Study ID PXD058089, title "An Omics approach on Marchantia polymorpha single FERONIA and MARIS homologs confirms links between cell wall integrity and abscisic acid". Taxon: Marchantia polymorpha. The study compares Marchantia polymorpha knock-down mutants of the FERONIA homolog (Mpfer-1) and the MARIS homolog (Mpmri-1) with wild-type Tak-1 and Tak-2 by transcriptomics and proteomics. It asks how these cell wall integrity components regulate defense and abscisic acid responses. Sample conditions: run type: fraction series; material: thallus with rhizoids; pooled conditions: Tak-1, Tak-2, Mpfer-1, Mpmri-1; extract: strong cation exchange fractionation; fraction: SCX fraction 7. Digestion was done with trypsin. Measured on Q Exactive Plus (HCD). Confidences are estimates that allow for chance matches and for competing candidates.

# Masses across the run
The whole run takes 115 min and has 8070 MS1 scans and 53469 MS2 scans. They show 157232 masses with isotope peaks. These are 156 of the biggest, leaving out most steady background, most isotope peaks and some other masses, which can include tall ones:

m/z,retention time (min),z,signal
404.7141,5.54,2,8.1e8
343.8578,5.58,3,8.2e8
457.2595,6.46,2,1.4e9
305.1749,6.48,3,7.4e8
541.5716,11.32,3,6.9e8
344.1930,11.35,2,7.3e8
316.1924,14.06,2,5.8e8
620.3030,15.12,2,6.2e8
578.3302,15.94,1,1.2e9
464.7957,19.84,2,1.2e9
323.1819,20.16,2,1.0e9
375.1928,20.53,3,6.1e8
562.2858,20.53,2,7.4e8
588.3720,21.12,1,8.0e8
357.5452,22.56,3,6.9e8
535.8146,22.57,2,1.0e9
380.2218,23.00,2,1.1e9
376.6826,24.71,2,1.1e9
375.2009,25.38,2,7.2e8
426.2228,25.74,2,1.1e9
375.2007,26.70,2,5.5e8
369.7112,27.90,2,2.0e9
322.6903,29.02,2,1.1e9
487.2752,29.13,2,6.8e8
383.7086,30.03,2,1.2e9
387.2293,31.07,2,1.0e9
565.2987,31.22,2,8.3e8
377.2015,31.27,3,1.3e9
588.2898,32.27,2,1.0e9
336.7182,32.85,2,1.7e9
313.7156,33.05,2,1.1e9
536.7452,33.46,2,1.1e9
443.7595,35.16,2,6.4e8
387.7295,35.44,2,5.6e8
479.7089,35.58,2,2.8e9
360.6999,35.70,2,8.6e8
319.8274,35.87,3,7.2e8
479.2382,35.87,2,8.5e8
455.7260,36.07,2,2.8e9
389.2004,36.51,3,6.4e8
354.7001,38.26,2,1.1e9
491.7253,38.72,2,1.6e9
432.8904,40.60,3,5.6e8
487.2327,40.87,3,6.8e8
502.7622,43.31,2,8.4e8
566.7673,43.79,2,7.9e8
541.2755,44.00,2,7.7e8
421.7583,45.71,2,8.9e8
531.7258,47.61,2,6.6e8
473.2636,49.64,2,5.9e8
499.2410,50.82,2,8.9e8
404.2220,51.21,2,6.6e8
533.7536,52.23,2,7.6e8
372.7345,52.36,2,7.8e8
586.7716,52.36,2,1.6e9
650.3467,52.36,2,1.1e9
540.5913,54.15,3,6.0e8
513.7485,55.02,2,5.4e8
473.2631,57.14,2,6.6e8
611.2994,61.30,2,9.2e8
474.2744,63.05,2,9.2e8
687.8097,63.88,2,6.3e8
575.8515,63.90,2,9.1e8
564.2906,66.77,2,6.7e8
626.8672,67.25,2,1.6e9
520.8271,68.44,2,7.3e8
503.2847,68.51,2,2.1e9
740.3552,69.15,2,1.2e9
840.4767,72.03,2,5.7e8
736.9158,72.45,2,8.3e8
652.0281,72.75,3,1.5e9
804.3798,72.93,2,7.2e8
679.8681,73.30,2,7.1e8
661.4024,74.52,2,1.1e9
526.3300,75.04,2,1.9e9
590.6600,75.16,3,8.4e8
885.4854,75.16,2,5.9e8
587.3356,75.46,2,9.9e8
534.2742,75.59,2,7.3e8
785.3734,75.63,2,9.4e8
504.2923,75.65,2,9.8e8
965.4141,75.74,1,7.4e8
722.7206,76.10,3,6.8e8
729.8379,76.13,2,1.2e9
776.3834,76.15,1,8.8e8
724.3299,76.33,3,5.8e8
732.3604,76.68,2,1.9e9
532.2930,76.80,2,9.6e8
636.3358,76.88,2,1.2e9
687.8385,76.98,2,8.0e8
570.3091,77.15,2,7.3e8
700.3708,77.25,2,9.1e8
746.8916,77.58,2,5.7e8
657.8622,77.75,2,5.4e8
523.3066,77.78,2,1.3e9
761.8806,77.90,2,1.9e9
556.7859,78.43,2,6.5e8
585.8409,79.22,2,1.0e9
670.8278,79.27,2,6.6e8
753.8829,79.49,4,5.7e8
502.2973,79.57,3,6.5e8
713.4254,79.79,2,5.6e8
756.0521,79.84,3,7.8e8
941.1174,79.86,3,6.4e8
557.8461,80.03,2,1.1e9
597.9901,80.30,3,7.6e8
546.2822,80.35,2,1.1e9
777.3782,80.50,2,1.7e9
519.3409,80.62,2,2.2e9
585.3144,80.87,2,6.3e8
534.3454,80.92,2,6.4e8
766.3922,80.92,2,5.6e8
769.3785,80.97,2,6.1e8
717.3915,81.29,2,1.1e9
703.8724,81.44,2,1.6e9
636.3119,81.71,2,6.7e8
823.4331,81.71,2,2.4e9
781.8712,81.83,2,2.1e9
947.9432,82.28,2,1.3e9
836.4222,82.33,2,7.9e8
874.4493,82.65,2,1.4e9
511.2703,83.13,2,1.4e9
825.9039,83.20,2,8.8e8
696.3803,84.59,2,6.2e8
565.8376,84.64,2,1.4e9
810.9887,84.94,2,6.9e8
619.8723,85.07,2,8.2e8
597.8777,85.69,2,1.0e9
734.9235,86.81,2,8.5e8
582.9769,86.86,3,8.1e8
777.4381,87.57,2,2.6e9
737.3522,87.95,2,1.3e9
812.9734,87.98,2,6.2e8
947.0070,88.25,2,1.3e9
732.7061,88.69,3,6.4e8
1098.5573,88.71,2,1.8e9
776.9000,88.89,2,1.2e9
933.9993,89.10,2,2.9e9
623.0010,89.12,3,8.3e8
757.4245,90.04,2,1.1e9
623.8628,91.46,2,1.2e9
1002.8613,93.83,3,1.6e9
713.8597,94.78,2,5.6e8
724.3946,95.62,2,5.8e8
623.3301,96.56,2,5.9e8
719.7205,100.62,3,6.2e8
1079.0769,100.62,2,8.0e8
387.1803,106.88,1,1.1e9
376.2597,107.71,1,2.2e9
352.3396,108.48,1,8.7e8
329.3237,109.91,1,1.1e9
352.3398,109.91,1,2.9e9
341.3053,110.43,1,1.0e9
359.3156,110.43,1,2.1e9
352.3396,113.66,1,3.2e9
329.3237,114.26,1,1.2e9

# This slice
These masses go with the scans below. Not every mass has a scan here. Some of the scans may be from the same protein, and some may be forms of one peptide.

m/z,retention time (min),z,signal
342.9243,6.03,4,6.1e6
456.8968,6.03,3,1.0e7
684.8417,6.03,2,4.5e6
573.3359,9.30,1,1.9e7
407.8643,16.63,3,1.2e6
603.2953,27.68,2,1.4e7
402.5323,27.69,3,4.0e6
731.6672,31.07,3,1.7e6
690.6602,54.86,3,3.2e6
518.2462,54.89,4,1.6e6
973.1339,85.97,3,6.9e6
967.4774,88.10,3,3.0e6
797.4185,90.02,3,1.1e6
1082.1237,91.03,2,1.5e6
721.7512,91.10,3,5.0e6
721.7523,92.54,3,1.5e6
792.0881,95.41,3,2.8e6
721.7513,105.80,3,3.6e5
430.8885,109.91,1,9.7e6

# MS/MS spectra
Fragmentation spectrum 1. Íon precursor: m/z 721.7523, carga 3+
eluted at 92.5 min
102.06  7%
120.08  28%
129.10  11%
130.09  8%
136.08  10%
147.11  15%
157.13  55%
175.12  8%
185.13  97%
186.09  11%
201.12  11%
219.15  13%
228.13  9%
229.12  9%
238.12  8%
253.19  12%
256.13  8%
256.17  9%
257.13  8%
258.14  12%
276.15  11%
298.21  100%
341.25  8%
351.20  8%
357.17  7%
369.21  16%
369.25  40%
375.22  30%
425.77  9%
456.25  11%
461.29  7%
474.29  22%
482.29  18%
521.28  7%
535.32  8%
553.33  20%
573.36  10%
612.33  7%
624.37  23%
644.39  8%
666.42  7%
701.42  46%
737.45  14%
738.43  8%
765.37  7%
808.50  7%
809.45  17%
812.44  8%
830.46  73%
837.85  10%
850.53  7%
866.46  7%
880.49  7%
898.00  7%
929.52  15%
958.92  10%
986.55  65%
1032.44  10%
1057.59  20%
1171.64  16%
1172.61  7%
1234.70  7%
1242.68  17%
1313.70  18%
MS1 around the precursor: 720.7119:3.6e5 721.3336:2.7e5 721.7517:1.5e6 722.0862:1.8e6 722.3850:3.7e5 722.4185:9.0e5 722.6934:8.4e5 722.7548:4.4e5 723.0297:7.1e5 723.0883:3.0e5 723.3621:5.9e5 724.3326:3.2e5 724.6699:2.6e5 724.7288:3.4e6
Sequence: ALLAPASLIAANAGVEGAVVVEK
Conf.: near certain
Source protein: RuBisCO large subunit-binding protein subunit alpha, chloroplastic (AXG93_509s1240, A0A176WBB0)
Ion assignments: 102.06 = immonium E, 129.10 = y1-H2O, 130.09 = y1-NH3, 147.11 = y1, 157.13 = a2, 185.13 = b2, 186.09 = internal AN, 201.12 = internal SL, 228.13 = internal AGV, 229.12 = internal VE, 238.12 = internal PAS-H2O, 256.13 = internal PAS, 256.17 = internal IAA, 257.13 = internal AAN, 258.14 = y2-H2O, 276.15 = y2, 298.21 = b3, 341.25 = a4, 357.17 = internal AGVE, 369.25 = b4, 375.22 = y3, 474.29 = y4, 482.29 = internal PASLI, 553.33 = internal PASLIA, 573.36 = y5, 624.37 = b7, 644.39 = y6, 701.42 = y7, 737.45 = b8, 812.44 = y8-H2O, 830.46 = y8, 850.53 = b9, 898.00 = y19^2, 929.52 = y9, 986.55 = y10, 1057.59 = y11, 1171.64 = y12, 1234.70 = b14, 1313.70 = y14

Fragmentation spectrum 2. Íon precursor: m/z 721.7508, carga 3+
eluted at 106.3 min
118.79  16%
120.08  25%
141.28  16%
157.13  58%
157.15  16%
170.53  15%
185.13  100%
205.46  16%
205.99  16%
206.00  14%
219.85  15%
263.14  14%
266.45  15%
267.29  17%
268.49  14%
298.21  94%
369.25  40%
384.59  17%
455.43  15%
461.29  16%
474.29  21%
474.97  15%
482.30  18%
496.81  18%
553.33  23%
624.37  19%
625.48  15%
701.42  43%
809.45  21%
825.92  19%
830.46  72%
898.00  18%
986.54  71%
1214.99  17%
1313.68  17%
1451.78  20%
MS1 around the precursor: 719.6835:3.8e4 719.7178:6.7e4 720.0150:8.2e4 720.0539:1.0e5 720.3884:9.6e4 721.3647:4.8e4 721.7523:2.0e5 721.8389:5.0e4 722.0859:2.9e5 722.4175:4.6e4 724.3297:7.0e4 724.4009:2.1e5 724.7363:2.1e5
The same precursor as scan 1, but 14 min later. Recurring here: scan 1's b3, b4, b7, y4, y7, y8, y10 and y19^2.
Sequence: ALLAPASLIAANAGVEGAVVVEK
Conf.: very likely
Source protein: RuBisCO large subunit-binding protein subunit alpha, chloroplastic (AXG93_509s1240, A0A176WBB0)
Ion assignments: 157.13 = a2, 185.13 = b2, 298.21 = b3, 369.25 = b4, 474.29 = y4, 482.30 = internal PASLI, 553.33 = internal PASLIA, 624.37 = b7, 701.42 = y7, 830.46 = y8, 898.00 = y19^2, 986.54 = y10

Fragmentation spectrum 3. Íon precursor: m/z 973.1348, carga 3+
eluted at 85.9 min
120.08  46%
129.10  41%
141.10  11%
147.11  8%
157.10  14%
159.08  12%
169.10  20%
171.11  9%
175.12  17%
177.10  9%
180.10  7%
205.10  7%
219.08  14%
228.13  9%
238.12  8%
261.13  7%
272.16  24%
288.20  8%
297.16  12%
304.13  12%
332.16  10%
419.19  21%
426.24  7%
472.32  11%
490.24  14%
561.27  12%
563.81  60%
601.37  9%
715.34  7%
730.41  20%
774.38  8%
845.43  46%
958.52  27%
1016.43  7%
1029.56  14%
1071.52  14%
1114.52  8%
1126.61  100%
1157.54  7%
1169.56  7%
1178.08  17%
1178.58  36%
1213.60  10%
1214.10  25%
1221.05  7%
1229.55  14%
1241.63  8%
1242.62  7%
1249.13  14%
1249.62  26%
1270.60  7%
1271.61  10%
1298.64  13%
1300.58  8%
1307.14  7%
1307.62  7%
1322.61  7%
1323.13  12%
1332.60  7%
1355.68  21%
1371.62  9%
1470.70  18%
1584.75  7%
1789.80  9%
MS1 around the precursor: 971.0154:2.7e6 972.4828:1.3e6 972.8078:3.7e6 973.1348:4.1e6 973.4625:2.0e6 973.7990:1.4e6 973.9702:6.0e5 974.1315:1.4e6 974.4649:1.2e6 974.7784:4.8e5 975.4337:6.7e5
Sequence: SAIM[+15.9949]AAGGVWDKELDGGDPAIDEEALIR picked at isotope +2
Conf.: very likely
Source protein: EF-hand domain-containing protein (AXG93_4201s1330, A0A176WD80)
Ion assignments: 129.10 = internal GV-CO, 141.10 = internal PA-CO, 157.10 = internal GV, 159.08 = b2, 169.10 = internal PA, 175.12 = y1, 219.08 = internal M[+15.9949]A, 261.13 = internal IM[+15.9949], 272.16 = b3, 288.20 = y2, 332.16 = internal AIM[+15.9949], 419.19 = b4, 426.24 = b5-CH4SO, 472.32 = y4, 490.24 = b5, 561.27 = b6, 563.81 = y10^2, 601.37 = y5, 730.41 = y6, 774.38 = b9, 845.43 = y7, 958.52 = y8, 1029.56 = y9, 1071.52 = y19^2, 1126.61 = y10, 1169.56 = y22-NH3^2, 1178.08 = y22^2, 1178.58 = y22^2 iso1, 1213.60 = y23^2, 1241.63 = y11, 1249.13 = y24^2, 1298.64 = y12, 1355.68 = y13, 1470.70 = y14, 1789.80 = b18

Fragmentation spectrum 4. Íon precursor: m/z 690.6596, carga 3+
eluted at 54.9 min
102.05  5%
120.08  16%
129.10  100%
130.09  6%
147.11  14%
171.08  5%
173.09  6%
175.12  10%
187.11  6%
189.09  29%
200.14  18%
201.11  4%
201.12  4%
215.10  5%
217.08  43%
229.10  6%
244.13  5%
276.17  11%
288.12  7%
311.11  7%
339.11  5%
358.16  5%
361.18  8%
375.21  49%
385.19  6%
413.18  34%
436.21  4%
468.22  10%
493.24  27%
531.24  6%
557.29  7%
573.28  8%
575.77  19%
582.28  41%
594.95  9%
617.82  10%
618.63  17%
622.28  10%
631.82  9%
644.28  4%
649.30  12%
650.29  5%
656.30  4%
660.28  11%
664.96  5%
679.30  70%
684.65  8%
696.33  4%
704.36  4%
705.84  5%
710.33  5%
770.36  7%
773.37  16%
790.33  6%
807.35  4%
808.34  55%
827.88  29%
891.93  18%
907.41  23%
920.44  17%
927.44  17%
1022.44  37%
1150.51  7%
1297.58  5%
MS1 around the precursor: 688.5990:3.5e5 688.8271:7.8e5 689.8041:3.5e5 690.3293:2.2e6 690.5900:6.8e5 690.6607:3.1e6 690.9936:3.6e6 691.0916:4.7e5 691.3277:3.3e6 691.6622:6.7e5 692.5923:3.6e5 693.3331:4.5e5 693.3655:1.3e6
Sequence: SEAKDEIFKDVEGEGSSSR
Conf.: near certain
Source protein: EF-hand domain-containing protein (AXG93_4201s1330, A0A176WD80)
Ion assignments: 102.05 = immonium E, 120.08 = immonium F, 175.12 = y1, 187.11 = internal DV-CO, 189.09 = a2, 200.14 = internal AK, 215.10 = internal DV, 217.08 = b2, 244.13 = internal KD, 276.17 = internal FK, 288.12 = b3, 358.16 = internal DEI, 436.21 = y4, 493.24 = y5, 531.24 = b5, 573.28 = b10-H2O^2, 575.77 = y11^2, 582.28 = b10^2, 594.95 = y16^3, 618.63 = y17^3, 622.28 = y6, 631.82 = b11^2, 649.30 = y12^2, 660.28 = b6, 679.30 = y7, 684.65 = p-H2O^3, 696.33 = b12^2, 705.84 = y13^2, 773.37 = b7, 790.33 = y8-H2O, 808.34 = y8, 827.88 = y15^2, 891.93 = y16^2, 907.41 = y9, 920.44 = b8, 927.44 = y17^2, 1022.44 = y10

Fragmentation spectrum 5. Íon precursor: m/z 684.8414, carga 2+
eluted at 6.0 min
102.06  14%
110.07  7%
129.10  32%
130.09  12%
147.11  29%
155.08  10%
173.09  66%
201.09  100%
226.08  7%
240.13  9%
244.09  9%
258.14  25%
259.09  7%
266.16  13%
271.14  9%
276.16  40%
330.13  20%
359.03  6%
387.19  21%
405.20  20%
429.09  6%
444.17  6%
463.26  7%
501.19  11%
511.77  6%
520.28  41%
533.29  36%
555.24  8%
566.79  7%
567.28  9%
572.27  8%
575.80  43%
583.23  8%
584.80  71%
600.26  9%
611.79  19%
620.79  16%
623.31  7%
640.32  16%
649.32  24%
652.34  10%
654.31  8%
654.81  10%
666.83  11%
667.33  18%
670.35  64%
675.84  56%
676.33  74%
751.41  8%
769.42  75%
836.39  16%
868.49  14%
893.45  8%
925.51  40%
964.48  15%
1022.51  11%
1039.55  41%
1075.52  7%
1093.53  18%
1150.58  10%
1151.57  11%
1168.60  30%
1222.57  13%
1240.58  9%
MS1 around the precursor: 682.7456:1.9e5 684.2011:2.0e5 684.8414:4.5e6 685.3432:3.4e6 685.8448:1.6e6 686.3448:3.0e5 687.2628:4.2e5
Sequence: AEENGVVHKEEK
Conf.: near certain
Source protein: EF-hand domain-containing protein (AXG93_4201s1330, A0A176WD80)
Ion assignments: 102.06 = immonium E, 110.07 = immonium H, 129.10 = y1-H2O, 130.09 = y1-NH3, 147.11 = y1, 173.09 = a2, 201.09 = b2, 226.08 = internal EN-H2O, 244.09 = internal EN, 258.14 = y2-H2O, 259.09 = internal EE, 266.16 = internal HK, 271.14 = internal NGV, 276.16 = y2, 330.13 = b3, 387.19 = y3-H2O, 405.20 = y3, 444.17 = b4, 463.26 = y8^2, 501.19 = b5, 511.77 = y9-NH3^2, 520.28 = y9^2, 533.29 = y4, 572.27 = a6, 575.80 = y10-H2O^2, 583.23 = b6-NH3, 584.80 = y10^2, 600.26 = b6, 611.79 = b11^2, 640.32 = y11-H2O^2, 649.32 = y11^2, 652.34 = y5-H2O, 670.35 = y5, 675.84 = p-H2O^2, 676.33 = p-NH3^2, 751.41 = y6-H2O, 769.42 = y6, 836.39 = b8, 868.49 = y7, 925.51 = y8, 964.48 = b9, 1039.55 = y9, 1075.52 = b10-H2O, 1093.53 = b10, 1150.58 = y10-H2O, 1151.57 = y10-NH3, 1168.60 = y10, 1222.57 = b11

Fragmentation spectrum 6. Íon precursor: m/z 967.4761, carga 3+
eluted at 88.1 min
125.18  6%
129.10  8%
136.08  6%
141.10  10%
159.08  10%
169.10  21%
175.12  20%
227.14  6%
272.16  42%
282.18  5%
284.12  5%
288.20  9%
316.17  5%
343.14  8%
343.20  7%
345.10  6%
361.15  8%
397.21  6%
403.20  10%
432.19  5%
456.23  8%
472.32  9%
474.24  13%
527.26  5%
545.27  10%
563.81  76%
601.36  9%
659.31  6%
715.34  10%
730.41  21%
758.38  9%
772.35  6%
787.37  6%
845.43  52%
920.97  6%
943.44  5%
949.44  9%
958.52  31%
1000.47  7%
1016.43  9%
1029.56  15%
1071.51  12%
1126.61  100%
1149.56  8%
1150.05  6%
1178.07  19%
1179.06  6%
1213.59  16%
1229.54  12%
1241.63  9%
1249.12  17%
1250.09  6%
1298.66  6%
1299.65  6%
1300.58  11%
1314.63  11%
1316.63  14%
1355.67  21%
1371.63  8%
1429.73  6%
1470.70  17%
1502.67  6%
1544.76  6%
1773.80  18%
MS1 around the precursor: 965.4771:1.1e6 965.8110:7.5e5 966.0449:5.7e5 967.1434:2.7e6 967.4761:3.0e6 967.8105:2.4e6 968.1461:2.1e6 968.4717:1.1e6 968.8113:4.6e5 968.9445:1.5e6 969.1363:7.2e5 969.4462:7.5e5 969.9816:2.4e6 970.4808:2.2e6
Sequence: SAIMAAGGVWDKELDGGDPAIDEEALIR picked at isotope +1
Conf.: near certain
Source protein: EF-hand domain-containing protein (AXG93_4201s1330, A0A176WD80)
Ion assignments: 141.10 = internal PA-CO, 159.08 = b2, 169.10 = internal PA, 175.12 = y1, 272.16 = b3, 282.18 = internal PAI, 284.12 = internal DPA, 288.20 = y2, 316.17 = internal AIM, 345.10 = internal DGGD, 397.21 = internal DPAI, 403.20 = b4, 456.23 = b5-H2O, 472.32 = y4, 474.24 = b5, 527.26 = b6-H2O, 545.27 = b6, 563.81 = y10^2, 601.36 = y5, 659.31 = b8, 730.41 = y6, 758.38 = b9, 845.43 = y7, 920.97 = y17^2, 958.52 = y8, 1029.56 = y9, 1071.51 = y19^2, 1126.61 = y10, 1149.56 = y21^2, 1178.07 = y22^2, 1213.59 = y23^2, 1241.63 = y11, 1249.12 = y24^2, 1298.66 = y12, 1314.63 = y25^2, 1316.63 = b13, 1355.67 = y13, 1470.70 = y14, 1773.80 = b18

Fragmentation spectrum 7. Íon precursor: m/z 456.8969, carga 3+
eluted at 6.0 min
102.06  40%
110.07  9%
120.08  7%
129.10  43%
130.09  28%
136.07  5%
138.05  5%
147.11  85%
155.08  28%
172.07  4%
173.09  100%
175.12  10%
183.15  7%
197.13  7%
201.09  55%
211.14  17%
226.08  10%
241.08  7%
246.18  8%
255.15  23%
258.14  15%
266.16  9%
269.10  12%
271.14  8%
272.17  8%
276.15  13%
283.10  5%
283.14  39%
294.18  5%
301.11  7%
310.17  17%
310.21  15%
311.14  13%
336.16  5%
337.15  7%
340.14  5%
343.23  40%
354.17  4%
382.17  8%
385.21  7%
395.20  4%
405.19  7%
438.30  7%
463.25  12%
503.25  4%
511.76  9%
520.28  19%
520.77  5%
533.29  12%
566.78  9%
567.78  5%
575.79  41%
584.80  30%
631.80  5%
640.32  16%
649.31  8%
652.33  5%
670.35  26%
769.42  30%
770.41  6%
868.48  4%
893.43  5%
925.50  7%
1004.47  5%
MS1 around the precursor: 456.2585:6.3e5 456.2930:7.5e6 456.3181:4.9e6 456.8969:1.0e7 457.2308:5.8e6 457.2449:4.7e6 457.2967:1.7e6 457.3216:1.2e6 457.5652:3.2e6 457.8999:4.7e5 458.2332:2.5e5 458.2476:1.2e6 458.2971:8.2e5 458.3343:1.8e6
Same neutral mass as scan 5, at another charge and at about the same time. Shared peaks include scan 5's y5, y6, y7, y8, y8^2, y9^2, y10^2 and y11^2.
Sequence: AEENGVVHKEEK
Conf.: near certain
Source protein: EF-hand domain-containing protein (AXG93_4201s1330, A0A176WD80)
Ion assignments: 102.06 = immonium E, 110.07 = immonium H, 129.10 = y1-H2O, 130.09 = y1-NH3, 147.11 = y1, 172.07 = internal NG, 173.09 = a2, 201.09 = b2, 258.14 = y2-H2O, 266.16 = internal HK, 271.14 = internal NGV, 276.15 = y2, 283.10 = internal ENG-H2O, 301.11 = internal ENG, 385.21 = y6^2, 395.20 = internal HKE, 405.19 = y3, 463.25 = y8^2, 511.76 = y9-NH3^2, 520.28 = y9^2, 533.29 = y4, 575.79 = y10-H2O^2, 584.80 = y10^2, 640.32 = y11-H2O^2, 649.31 = y11^2, 652.33 = y5-H2O, 670.35 = y5, 769.42 = y6, 868.48 = y7, 925.50 = y8

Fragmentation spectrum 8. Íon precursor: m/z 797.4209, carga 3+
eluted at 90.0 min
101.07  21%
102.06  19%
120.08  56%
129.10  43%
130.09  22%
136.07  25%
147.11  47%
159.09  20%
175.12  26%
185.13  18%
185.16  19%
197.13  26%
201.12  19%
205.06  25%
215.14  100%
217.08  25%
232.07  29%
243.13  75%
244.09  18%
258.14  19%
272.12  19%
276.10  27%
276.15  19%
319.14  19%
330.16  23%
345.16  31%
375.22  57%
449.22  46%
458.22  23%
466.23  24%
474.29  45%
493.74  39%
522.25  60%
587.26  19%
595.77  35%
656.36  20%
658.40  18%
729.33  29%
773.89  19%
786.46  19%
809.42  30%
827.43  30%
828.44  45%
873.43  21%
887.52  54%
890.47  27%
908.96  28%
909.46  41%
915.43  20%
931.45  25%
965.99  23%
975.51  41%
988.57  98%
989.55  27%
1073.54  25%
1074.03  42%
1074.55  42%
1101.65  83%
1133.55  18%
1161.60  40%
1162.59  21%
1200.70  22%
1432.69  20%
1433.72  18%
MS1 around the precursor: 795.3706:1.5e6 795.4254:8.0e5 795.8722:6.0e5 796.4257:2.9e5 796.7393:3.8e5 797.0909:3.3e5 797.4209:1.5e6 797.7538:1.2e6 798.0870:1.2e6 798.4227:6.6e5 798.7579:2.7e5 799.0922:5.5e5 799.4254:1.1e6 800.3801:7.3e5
Sequence: C[+57.0215]ALQNAASVAGM[+15.9949]VLTTQAIVVEK
Conf.: near certain
Source protein: RuBisCO large subunit-binding protein subunit alpha, chloroplastic (AXG93_509s1240, A0A176WBB0)
Ion assignments: 101.07 = immonium Q, 102.06 = immonium E, 129.10 = y1-H2O, 130.09 = y1-NH3, 147.11 = y1, 232.07 = b2, 258.14 = y2-H2O, 276.10 = internal AGM[+15.9949], 276.15 = y2, 345.16 = b3, 375.22 = y3, 474.29 = y4, 587.26 = b5, 658.40 = y6, 729.33 = b7, 786.46 = y7, 887.52 = y8, 915.43 = b9, 988.57 = y9, 1101.65 = y10, 1200.70 = y11

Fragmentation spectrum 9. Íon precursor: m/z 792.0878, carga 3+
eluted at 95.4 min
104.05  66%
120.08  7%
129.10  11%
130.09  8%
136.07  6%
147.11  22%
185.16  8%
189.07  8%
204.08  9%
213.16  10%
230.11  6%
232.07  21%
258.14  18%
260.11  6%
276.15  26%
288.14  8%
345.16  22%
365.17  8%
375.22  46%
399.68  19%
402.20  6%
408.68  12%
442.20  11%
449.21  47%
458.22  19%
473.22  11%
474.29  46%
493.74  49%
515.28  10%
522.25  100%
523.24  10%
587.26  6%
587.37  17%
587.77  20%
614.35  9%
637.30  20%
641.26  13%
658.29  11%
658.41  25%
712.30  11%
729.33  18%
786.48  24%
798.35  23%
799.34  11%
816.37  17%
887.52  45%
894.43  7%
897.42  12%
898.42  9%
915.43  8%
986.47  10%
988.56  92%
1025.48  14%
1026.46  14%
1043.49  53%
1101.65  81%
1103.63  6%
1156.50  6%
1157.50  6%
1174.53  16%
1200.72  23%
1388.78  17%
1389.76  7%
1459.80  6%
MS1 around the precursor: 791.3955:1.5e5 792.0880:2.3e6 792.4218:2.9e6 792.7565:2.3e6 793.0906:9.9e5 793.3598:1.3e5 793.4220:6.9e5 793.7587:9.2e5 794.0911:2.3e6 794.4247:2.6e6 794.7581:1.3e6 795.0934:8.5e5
Against scan 8, the neutral mass is about 16.00 Da lighter. The peaks in common include that scan's y3, y4, y6, y7, y8, y9, y10 and y11.
Sequence: C[+57.0215]ALQNAASVAGMVLTTQAIVVEK
Conf.: near certain
Source protein: RuBisCO large subunit-binding protein subunit alpha, chloroplastic (AXG93_509s1240, A0A176WBB0)
Ion assignments: 104.05 = immonium M, 129.10 = y1-H2O, 130.09 = y1-NH3, 147.11 = y1, 185.16 = internal VL-CO, 189.07 = internal GM, 204.08 = a2, 213.16 = internal VL, 230.11 = internal TQ, 232.07 = b2, 258.14 = y2-H2O, 260.11 = internal AGM, 276.15 = y2, 288.14 = internal GMV, 345.16 = b3, 375.22 = y3, 402.20 = internal TTQA, 473.22 = b4, 474.29 = y4, 587.26 = b5, 587.37 = y5, 641.26 = b6-NH3, 658.29 = b6, 658.41 = y6, 712.30 = b7-NH3, 729.33 = b7, 786.48 = y7, 798.35 = b8-H2O, 799.34 = b8-NH3, 816.37 = b8, 887.52 = y8, 897.42 = b9-H2O, 915.43 = b9, 986.47 = b10, 988.56 = y9, 1025.48 = b11-H2O, 1026.46 = b11-NH3, 1043.49 = b11, 1101.65 = y10, 1157.50 = b12-NH3, 1174.53 = b12, 1200.72 = y11, 1388.78 = y13, 1459.80 = y14

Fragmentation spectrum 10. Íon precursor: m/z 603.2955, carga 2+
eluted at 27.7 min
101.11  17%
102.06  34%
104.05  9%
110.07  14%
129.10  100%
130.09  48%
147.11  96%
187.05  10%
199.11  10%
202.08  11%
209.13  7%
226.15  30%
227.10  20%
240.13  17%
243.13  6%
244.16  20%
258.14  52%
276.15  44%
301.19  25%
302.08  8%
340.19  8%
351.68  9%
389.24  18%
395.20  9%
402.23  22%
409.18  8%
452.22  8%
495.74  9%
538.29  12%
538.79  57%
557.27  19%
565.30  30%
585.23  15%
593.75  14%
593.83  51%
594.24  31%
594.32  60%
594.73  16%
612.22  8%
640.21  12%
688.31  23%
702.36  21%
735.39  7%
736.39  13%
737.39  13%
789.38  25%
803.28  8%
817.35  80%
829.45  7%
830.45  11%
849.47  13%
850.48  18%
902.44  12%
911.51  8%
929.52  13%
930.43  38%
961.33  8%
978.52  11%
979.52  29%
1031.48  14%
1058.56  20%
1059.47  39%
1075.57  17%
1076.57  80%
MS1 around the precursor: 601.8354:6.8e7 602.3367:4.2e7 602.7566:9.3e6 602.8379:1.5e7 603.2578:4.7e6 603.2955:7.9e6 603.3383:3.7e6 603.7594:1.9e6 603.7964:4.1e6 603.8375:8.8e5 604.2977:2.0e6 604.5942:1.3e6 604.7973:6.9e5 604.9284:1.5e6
Sequence: REEAAMELEK
Conf.: near certain
Source protein: EF-hand domain-containing protein (AXG93_4201s1330, A0A176WD80)
Ion assignments: 101.11 = immonium K, 102.06 = immonium E, 104.05 = immonium M, 129.10 = y1-H2O, 130.09 = y1-NH3, 147.11 = y1, 258.14 = y2-H2O, 276.15 = y2, 351.68 = y6-H2O^2, 389.24 = y3, 409.18 = b7^2, 557.27 = b5, 688.31 = b6, 817.35 = b7, 902.44 = a8, 930.43 = b8, 1031.48 = y9-H2O, 1059.47 = b9

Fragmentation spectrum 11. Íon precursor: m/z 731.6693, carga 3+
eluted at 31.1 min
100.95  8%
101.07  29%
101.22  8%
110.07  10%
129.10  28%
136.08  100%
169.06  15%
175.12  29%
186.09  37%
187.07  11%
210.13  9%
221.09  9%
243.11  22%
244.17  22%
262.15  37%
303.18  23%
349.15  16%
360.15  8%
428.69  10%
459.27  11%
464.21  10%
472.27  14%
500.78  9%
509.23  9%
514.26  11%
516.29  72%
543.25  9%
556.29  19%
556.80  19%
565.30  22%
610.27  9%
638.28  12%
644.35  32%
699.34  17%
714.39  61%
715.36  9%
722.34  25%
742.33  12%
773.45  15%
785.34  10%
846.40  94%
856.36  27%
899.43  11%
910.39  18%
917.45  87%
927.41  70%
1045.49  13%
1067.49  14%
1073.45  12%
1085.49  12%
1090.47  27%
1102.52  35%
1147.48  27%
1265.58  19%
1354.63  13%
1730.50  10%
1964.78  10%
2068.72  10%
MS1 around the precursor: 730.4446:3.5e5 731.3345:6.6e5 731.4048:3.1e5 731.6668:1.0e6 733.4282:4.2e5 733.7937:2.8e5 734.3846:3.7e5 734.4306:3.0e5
Sequence: GQYGHNQAAYGQADSQGGVGAR picked at isotope +1
Conf.: near certain
Source protein: EF-hand domain-containing protein (AXG93_4201s1330, A0A176WD80)
Ion assignments: 101.07 = immonium Q, 110.07 = immonium H, 136.08 = immonium Y, 169.06 = b2-NH3, 175.12 = y1, 186.09 = b2, 187.07 = internal AD, 221.09 = internal YG, 243.11 = internal NQ, 303.18 = y3, 349.15 = b3, 428.69 = b8^2, 459.27 = y5, 464.21 = b9^2, 514.26 = y11-H2O^2, 516.29 = y6, 543.25 = y12-NH3^2, 638.28 = b12^2, 644.35 = y7, 785.34 = b7, 846.40 = y9, 856.36 = b8, 899.43 = y10-H2O, 910.39 = b9-NH3, 917.45 = y10, 927.41 = b9, 1045.49 = y11, 1073.45 = b10-NH3, 1085.49 = y12-NH3, 1090.47 = b10, 1102.52 = y12, 1147.48 = b11, 1265.58 = y13

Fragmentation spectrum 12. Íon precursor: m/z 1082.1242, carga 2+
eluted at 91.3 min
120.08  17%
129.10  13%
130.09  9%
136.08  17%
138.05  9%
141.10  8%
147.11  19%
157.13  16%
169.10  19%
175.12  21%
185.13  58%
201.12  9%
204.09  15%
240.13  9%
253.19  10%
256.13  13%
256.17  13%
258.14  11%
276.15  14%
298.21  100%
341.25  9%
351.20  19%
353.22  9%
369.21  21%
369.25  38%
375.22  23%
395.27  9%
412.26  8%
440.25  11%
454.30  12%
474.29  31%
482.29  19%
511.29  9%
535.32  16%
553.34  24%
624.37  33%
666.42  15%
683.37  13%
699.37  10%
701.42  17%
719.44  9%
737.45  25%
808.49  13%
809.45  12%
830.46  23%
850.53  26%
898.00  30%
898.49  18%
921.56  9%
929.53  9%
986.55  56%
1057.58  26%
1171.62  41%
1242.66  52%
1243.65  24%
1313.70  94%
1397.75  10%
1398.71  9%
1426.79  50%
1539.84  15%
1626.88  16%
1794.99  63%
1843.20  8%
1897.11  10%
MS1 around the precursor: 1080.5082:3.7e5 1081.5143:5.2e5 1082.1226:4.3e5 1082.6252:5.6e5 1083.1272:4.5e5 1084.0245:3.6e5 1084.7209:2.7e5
Same neutral mass as scan 1, in a different charge state. Recurring here: scan 1's y7, y8, y9, y10, y11, y12, y14 and y19^2.
Sequence: ALLAPASLIAANAGVEGAVVVEK
Conf.: near certain
Source protein: RuBisCO large subunit-binding protein subunit alpha, chloroplastic (AXG93_509s1240, A0A176WBB0)
Ion assignments: 129.10 = y1-H2O, 130.09 = y1-NH3, 147.11 = y1, 157.13 = a2, 169.10 = internal AP, 185.13 = b2, 201.12 = internal SL, 240.13 = internal APA, 256.13 = internal PAS, 256.17 = internal IAA, 258.14 = y2-H2O, 276.15 = y2, 298.21 = b3, 341.25 = a4, 353.22 = internal LAPA, 369.21 = internal PASL, 369.25 = b4, 375.22 = y3, 395.27 = internal LLAP, 474.29 = y4, 482.29 = internal PASLI, 553.34 = internal PASLIA, 624.37 = b7, 701.42 = y7, 719.44 = b8-H2O, 737.45 = b8, 830.46 = y8, 850.53 = b9, 898.00 = y19^2, 921.56 = b10, 929.53 = y9, 986.55 = y10, 1057.58 = y11, 1171.62 = y12, 1242.66 = y13, 1313.70 = y14, 1426.79 = y15, 1626.88 = y17, 1794.99 = y19

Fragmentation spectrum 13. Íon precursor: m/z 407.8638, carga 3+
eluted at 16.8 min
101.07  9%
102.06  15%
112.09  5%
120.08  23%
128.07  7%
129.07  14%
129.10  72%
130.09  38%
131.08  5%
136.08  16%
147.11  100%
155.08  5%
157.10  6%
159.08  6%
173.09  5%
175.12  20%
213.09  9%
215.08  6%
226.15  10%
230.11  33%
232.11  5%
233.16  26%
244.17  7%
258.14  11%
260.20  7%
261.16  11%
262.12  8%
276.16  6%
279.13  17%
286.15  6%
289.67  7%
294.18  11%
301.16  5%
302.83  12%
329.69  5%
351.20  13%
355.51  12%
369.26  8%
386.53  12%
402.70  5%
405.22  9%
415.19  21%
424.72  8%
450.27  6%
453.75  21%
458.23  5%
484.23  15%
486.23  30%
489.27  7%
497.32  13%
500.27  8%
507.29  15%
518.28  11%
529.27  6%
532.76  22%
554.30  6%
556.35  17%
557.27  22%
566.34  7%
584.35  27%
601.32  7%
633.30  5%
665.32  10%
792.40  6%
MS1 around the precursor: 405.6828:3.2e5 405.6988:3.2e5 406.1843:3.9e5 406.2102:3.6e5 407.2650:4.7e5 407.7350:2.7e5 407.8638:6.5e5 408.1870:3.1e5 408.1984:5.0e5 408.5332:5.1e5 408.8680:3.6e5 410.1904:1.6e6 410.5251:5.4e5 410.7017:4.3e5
Relative to scan 10, this peptide measures about 15.99 Da heavier. The peaks in common include that scan's b5, y1 and y2.
Sequence: REEAAM[+15.9949]ELEK
Conf.: near certain
Source protein: EF-hand domain-containing protein (AXG93_4201s1330, A0A176WD80)
Ion assignments: 102.06 = immonium E, 112.09 = immonium R-NH3, 129.10 = y1-H2O, 130.09 = y1-NH3, 147.11 = y1, 258.14 = y2-H2O, 276.16 = y2, 279.13 = b5^2, 286.15 = b2, 386.53 = p-CH4SO^3, 415.19 = b3, 458.23 = a4, 486.23 = b4, 500.27 = y4-H2O, 518.28 = y4, 529.27 = a5, 557.27 = b5, 601.32 = y5-CH4SO, 665.32 = y5

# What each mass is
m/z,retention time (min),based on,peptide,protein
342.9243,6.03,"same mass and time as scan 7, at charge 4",AEENGVVHKEEK,EF-hand domain-containing protein (A0A176WD80)
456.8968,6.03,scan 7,AEENGVVHKEEK,EF-hand domain-containing protein (A0A176WD80)
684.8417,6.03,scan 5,AEENGVVHKEEK,EF-hand domain-containing protein (A0A176WD80)
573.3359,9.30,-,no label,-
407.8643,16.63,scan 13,REEAAM[+15.9949]ELEK,EF-hand domain-containing protein (A0A176WD80)
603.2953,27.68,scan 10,REEAAMELEK,EF-hand domain-containing protein (A0A176WD80)
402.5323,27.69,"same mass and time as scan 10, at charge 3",REEAAMELEK,EF-hand domain-containing protein (A0A176WD80)
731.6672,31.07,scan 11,GQYGHNQAAYGQADSQGGVGAR picked at isotope +1,EF-hand domain-containing protein (A0A176WD80)
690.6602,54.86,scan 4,SEAKDEIFKDVEGEGSSSR,EF-hand domain-containing protein (A0A176WD80)
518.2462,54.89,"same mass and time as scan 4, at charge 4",SEAKDEIFKDVEGEGSSSR,EF-hand domain-containing protein (A0A176WD80)
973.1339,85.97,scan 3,SAIM[+15.9949]AAGGVWDKELDGGDPAIDEEALIR picked at isotope +2,EF-hand domain-containing protein (A0A176WD80)
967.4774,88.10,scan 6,SAIMAAGGVWDKELDGGDPAIDEEALIR picked at isotope +1,EF-hand domain-containing protein (A0A176WD80)
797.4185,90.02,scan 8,C[+57.0215]ALQNAASVAGM[+15.9949]VLTTQAIVVEK,"RuBisCO large subunit-binding protein subunit alpha, chloroplastic (A0A176WBB0)"
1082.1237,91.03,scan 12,ALLAPASLIAANAGVEGAVVVEK,"RuBisCO large subunit-binding protein subunit alpha, chloroplastic (A0A176WBB0)"
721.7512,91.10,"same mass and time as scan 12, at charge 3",ALLAPASLIAANAGVEGAVVVEK,"RuBisCO large subunit-binding protein subunit alpha, chloroplastic (A0A176WBB0)"
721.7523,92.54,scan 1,ALLAPASLIAANAGVEGAVVVEK,"RuBisCO large subunit-binding protein subunit alpha, chloroplastic (A0A176WBB0)"
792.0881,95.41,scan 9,C[+57.0215]ALQNAASVAGMVLTTQAIVVEK,"RuBisCO large subunit-binding protein subunit alpha, chloroplastic (A0A176WBB0)"
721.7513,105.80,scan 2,ALLAPASLIAANAGVEGAVVVEK,"RuBisCO large subunit-binding protein subunit alpha, chloroplastic (A0A176WBB0)"
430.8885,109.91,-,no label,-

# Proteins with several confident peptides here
- Scans 1, 2, 8, 9 and 12: 2 peptides of RuBisCO large subunit-binding protein subunit alpha, chloroplastic (AXG93_509s1240, A0A176WBB0). These scans cover residues 511-533 and 567-589 of its 605 residues.
- Scans 3, 4, 5, 6, 7, 10, 11 and 13: 5 peptides of EF-hand domain-containing protein (AXG93_4201s1330, A0A176WD80). These scans cover residues 308-329, 775-802, 1041-1059, 1135-1144 and 1154-1165 of its 1302 residues.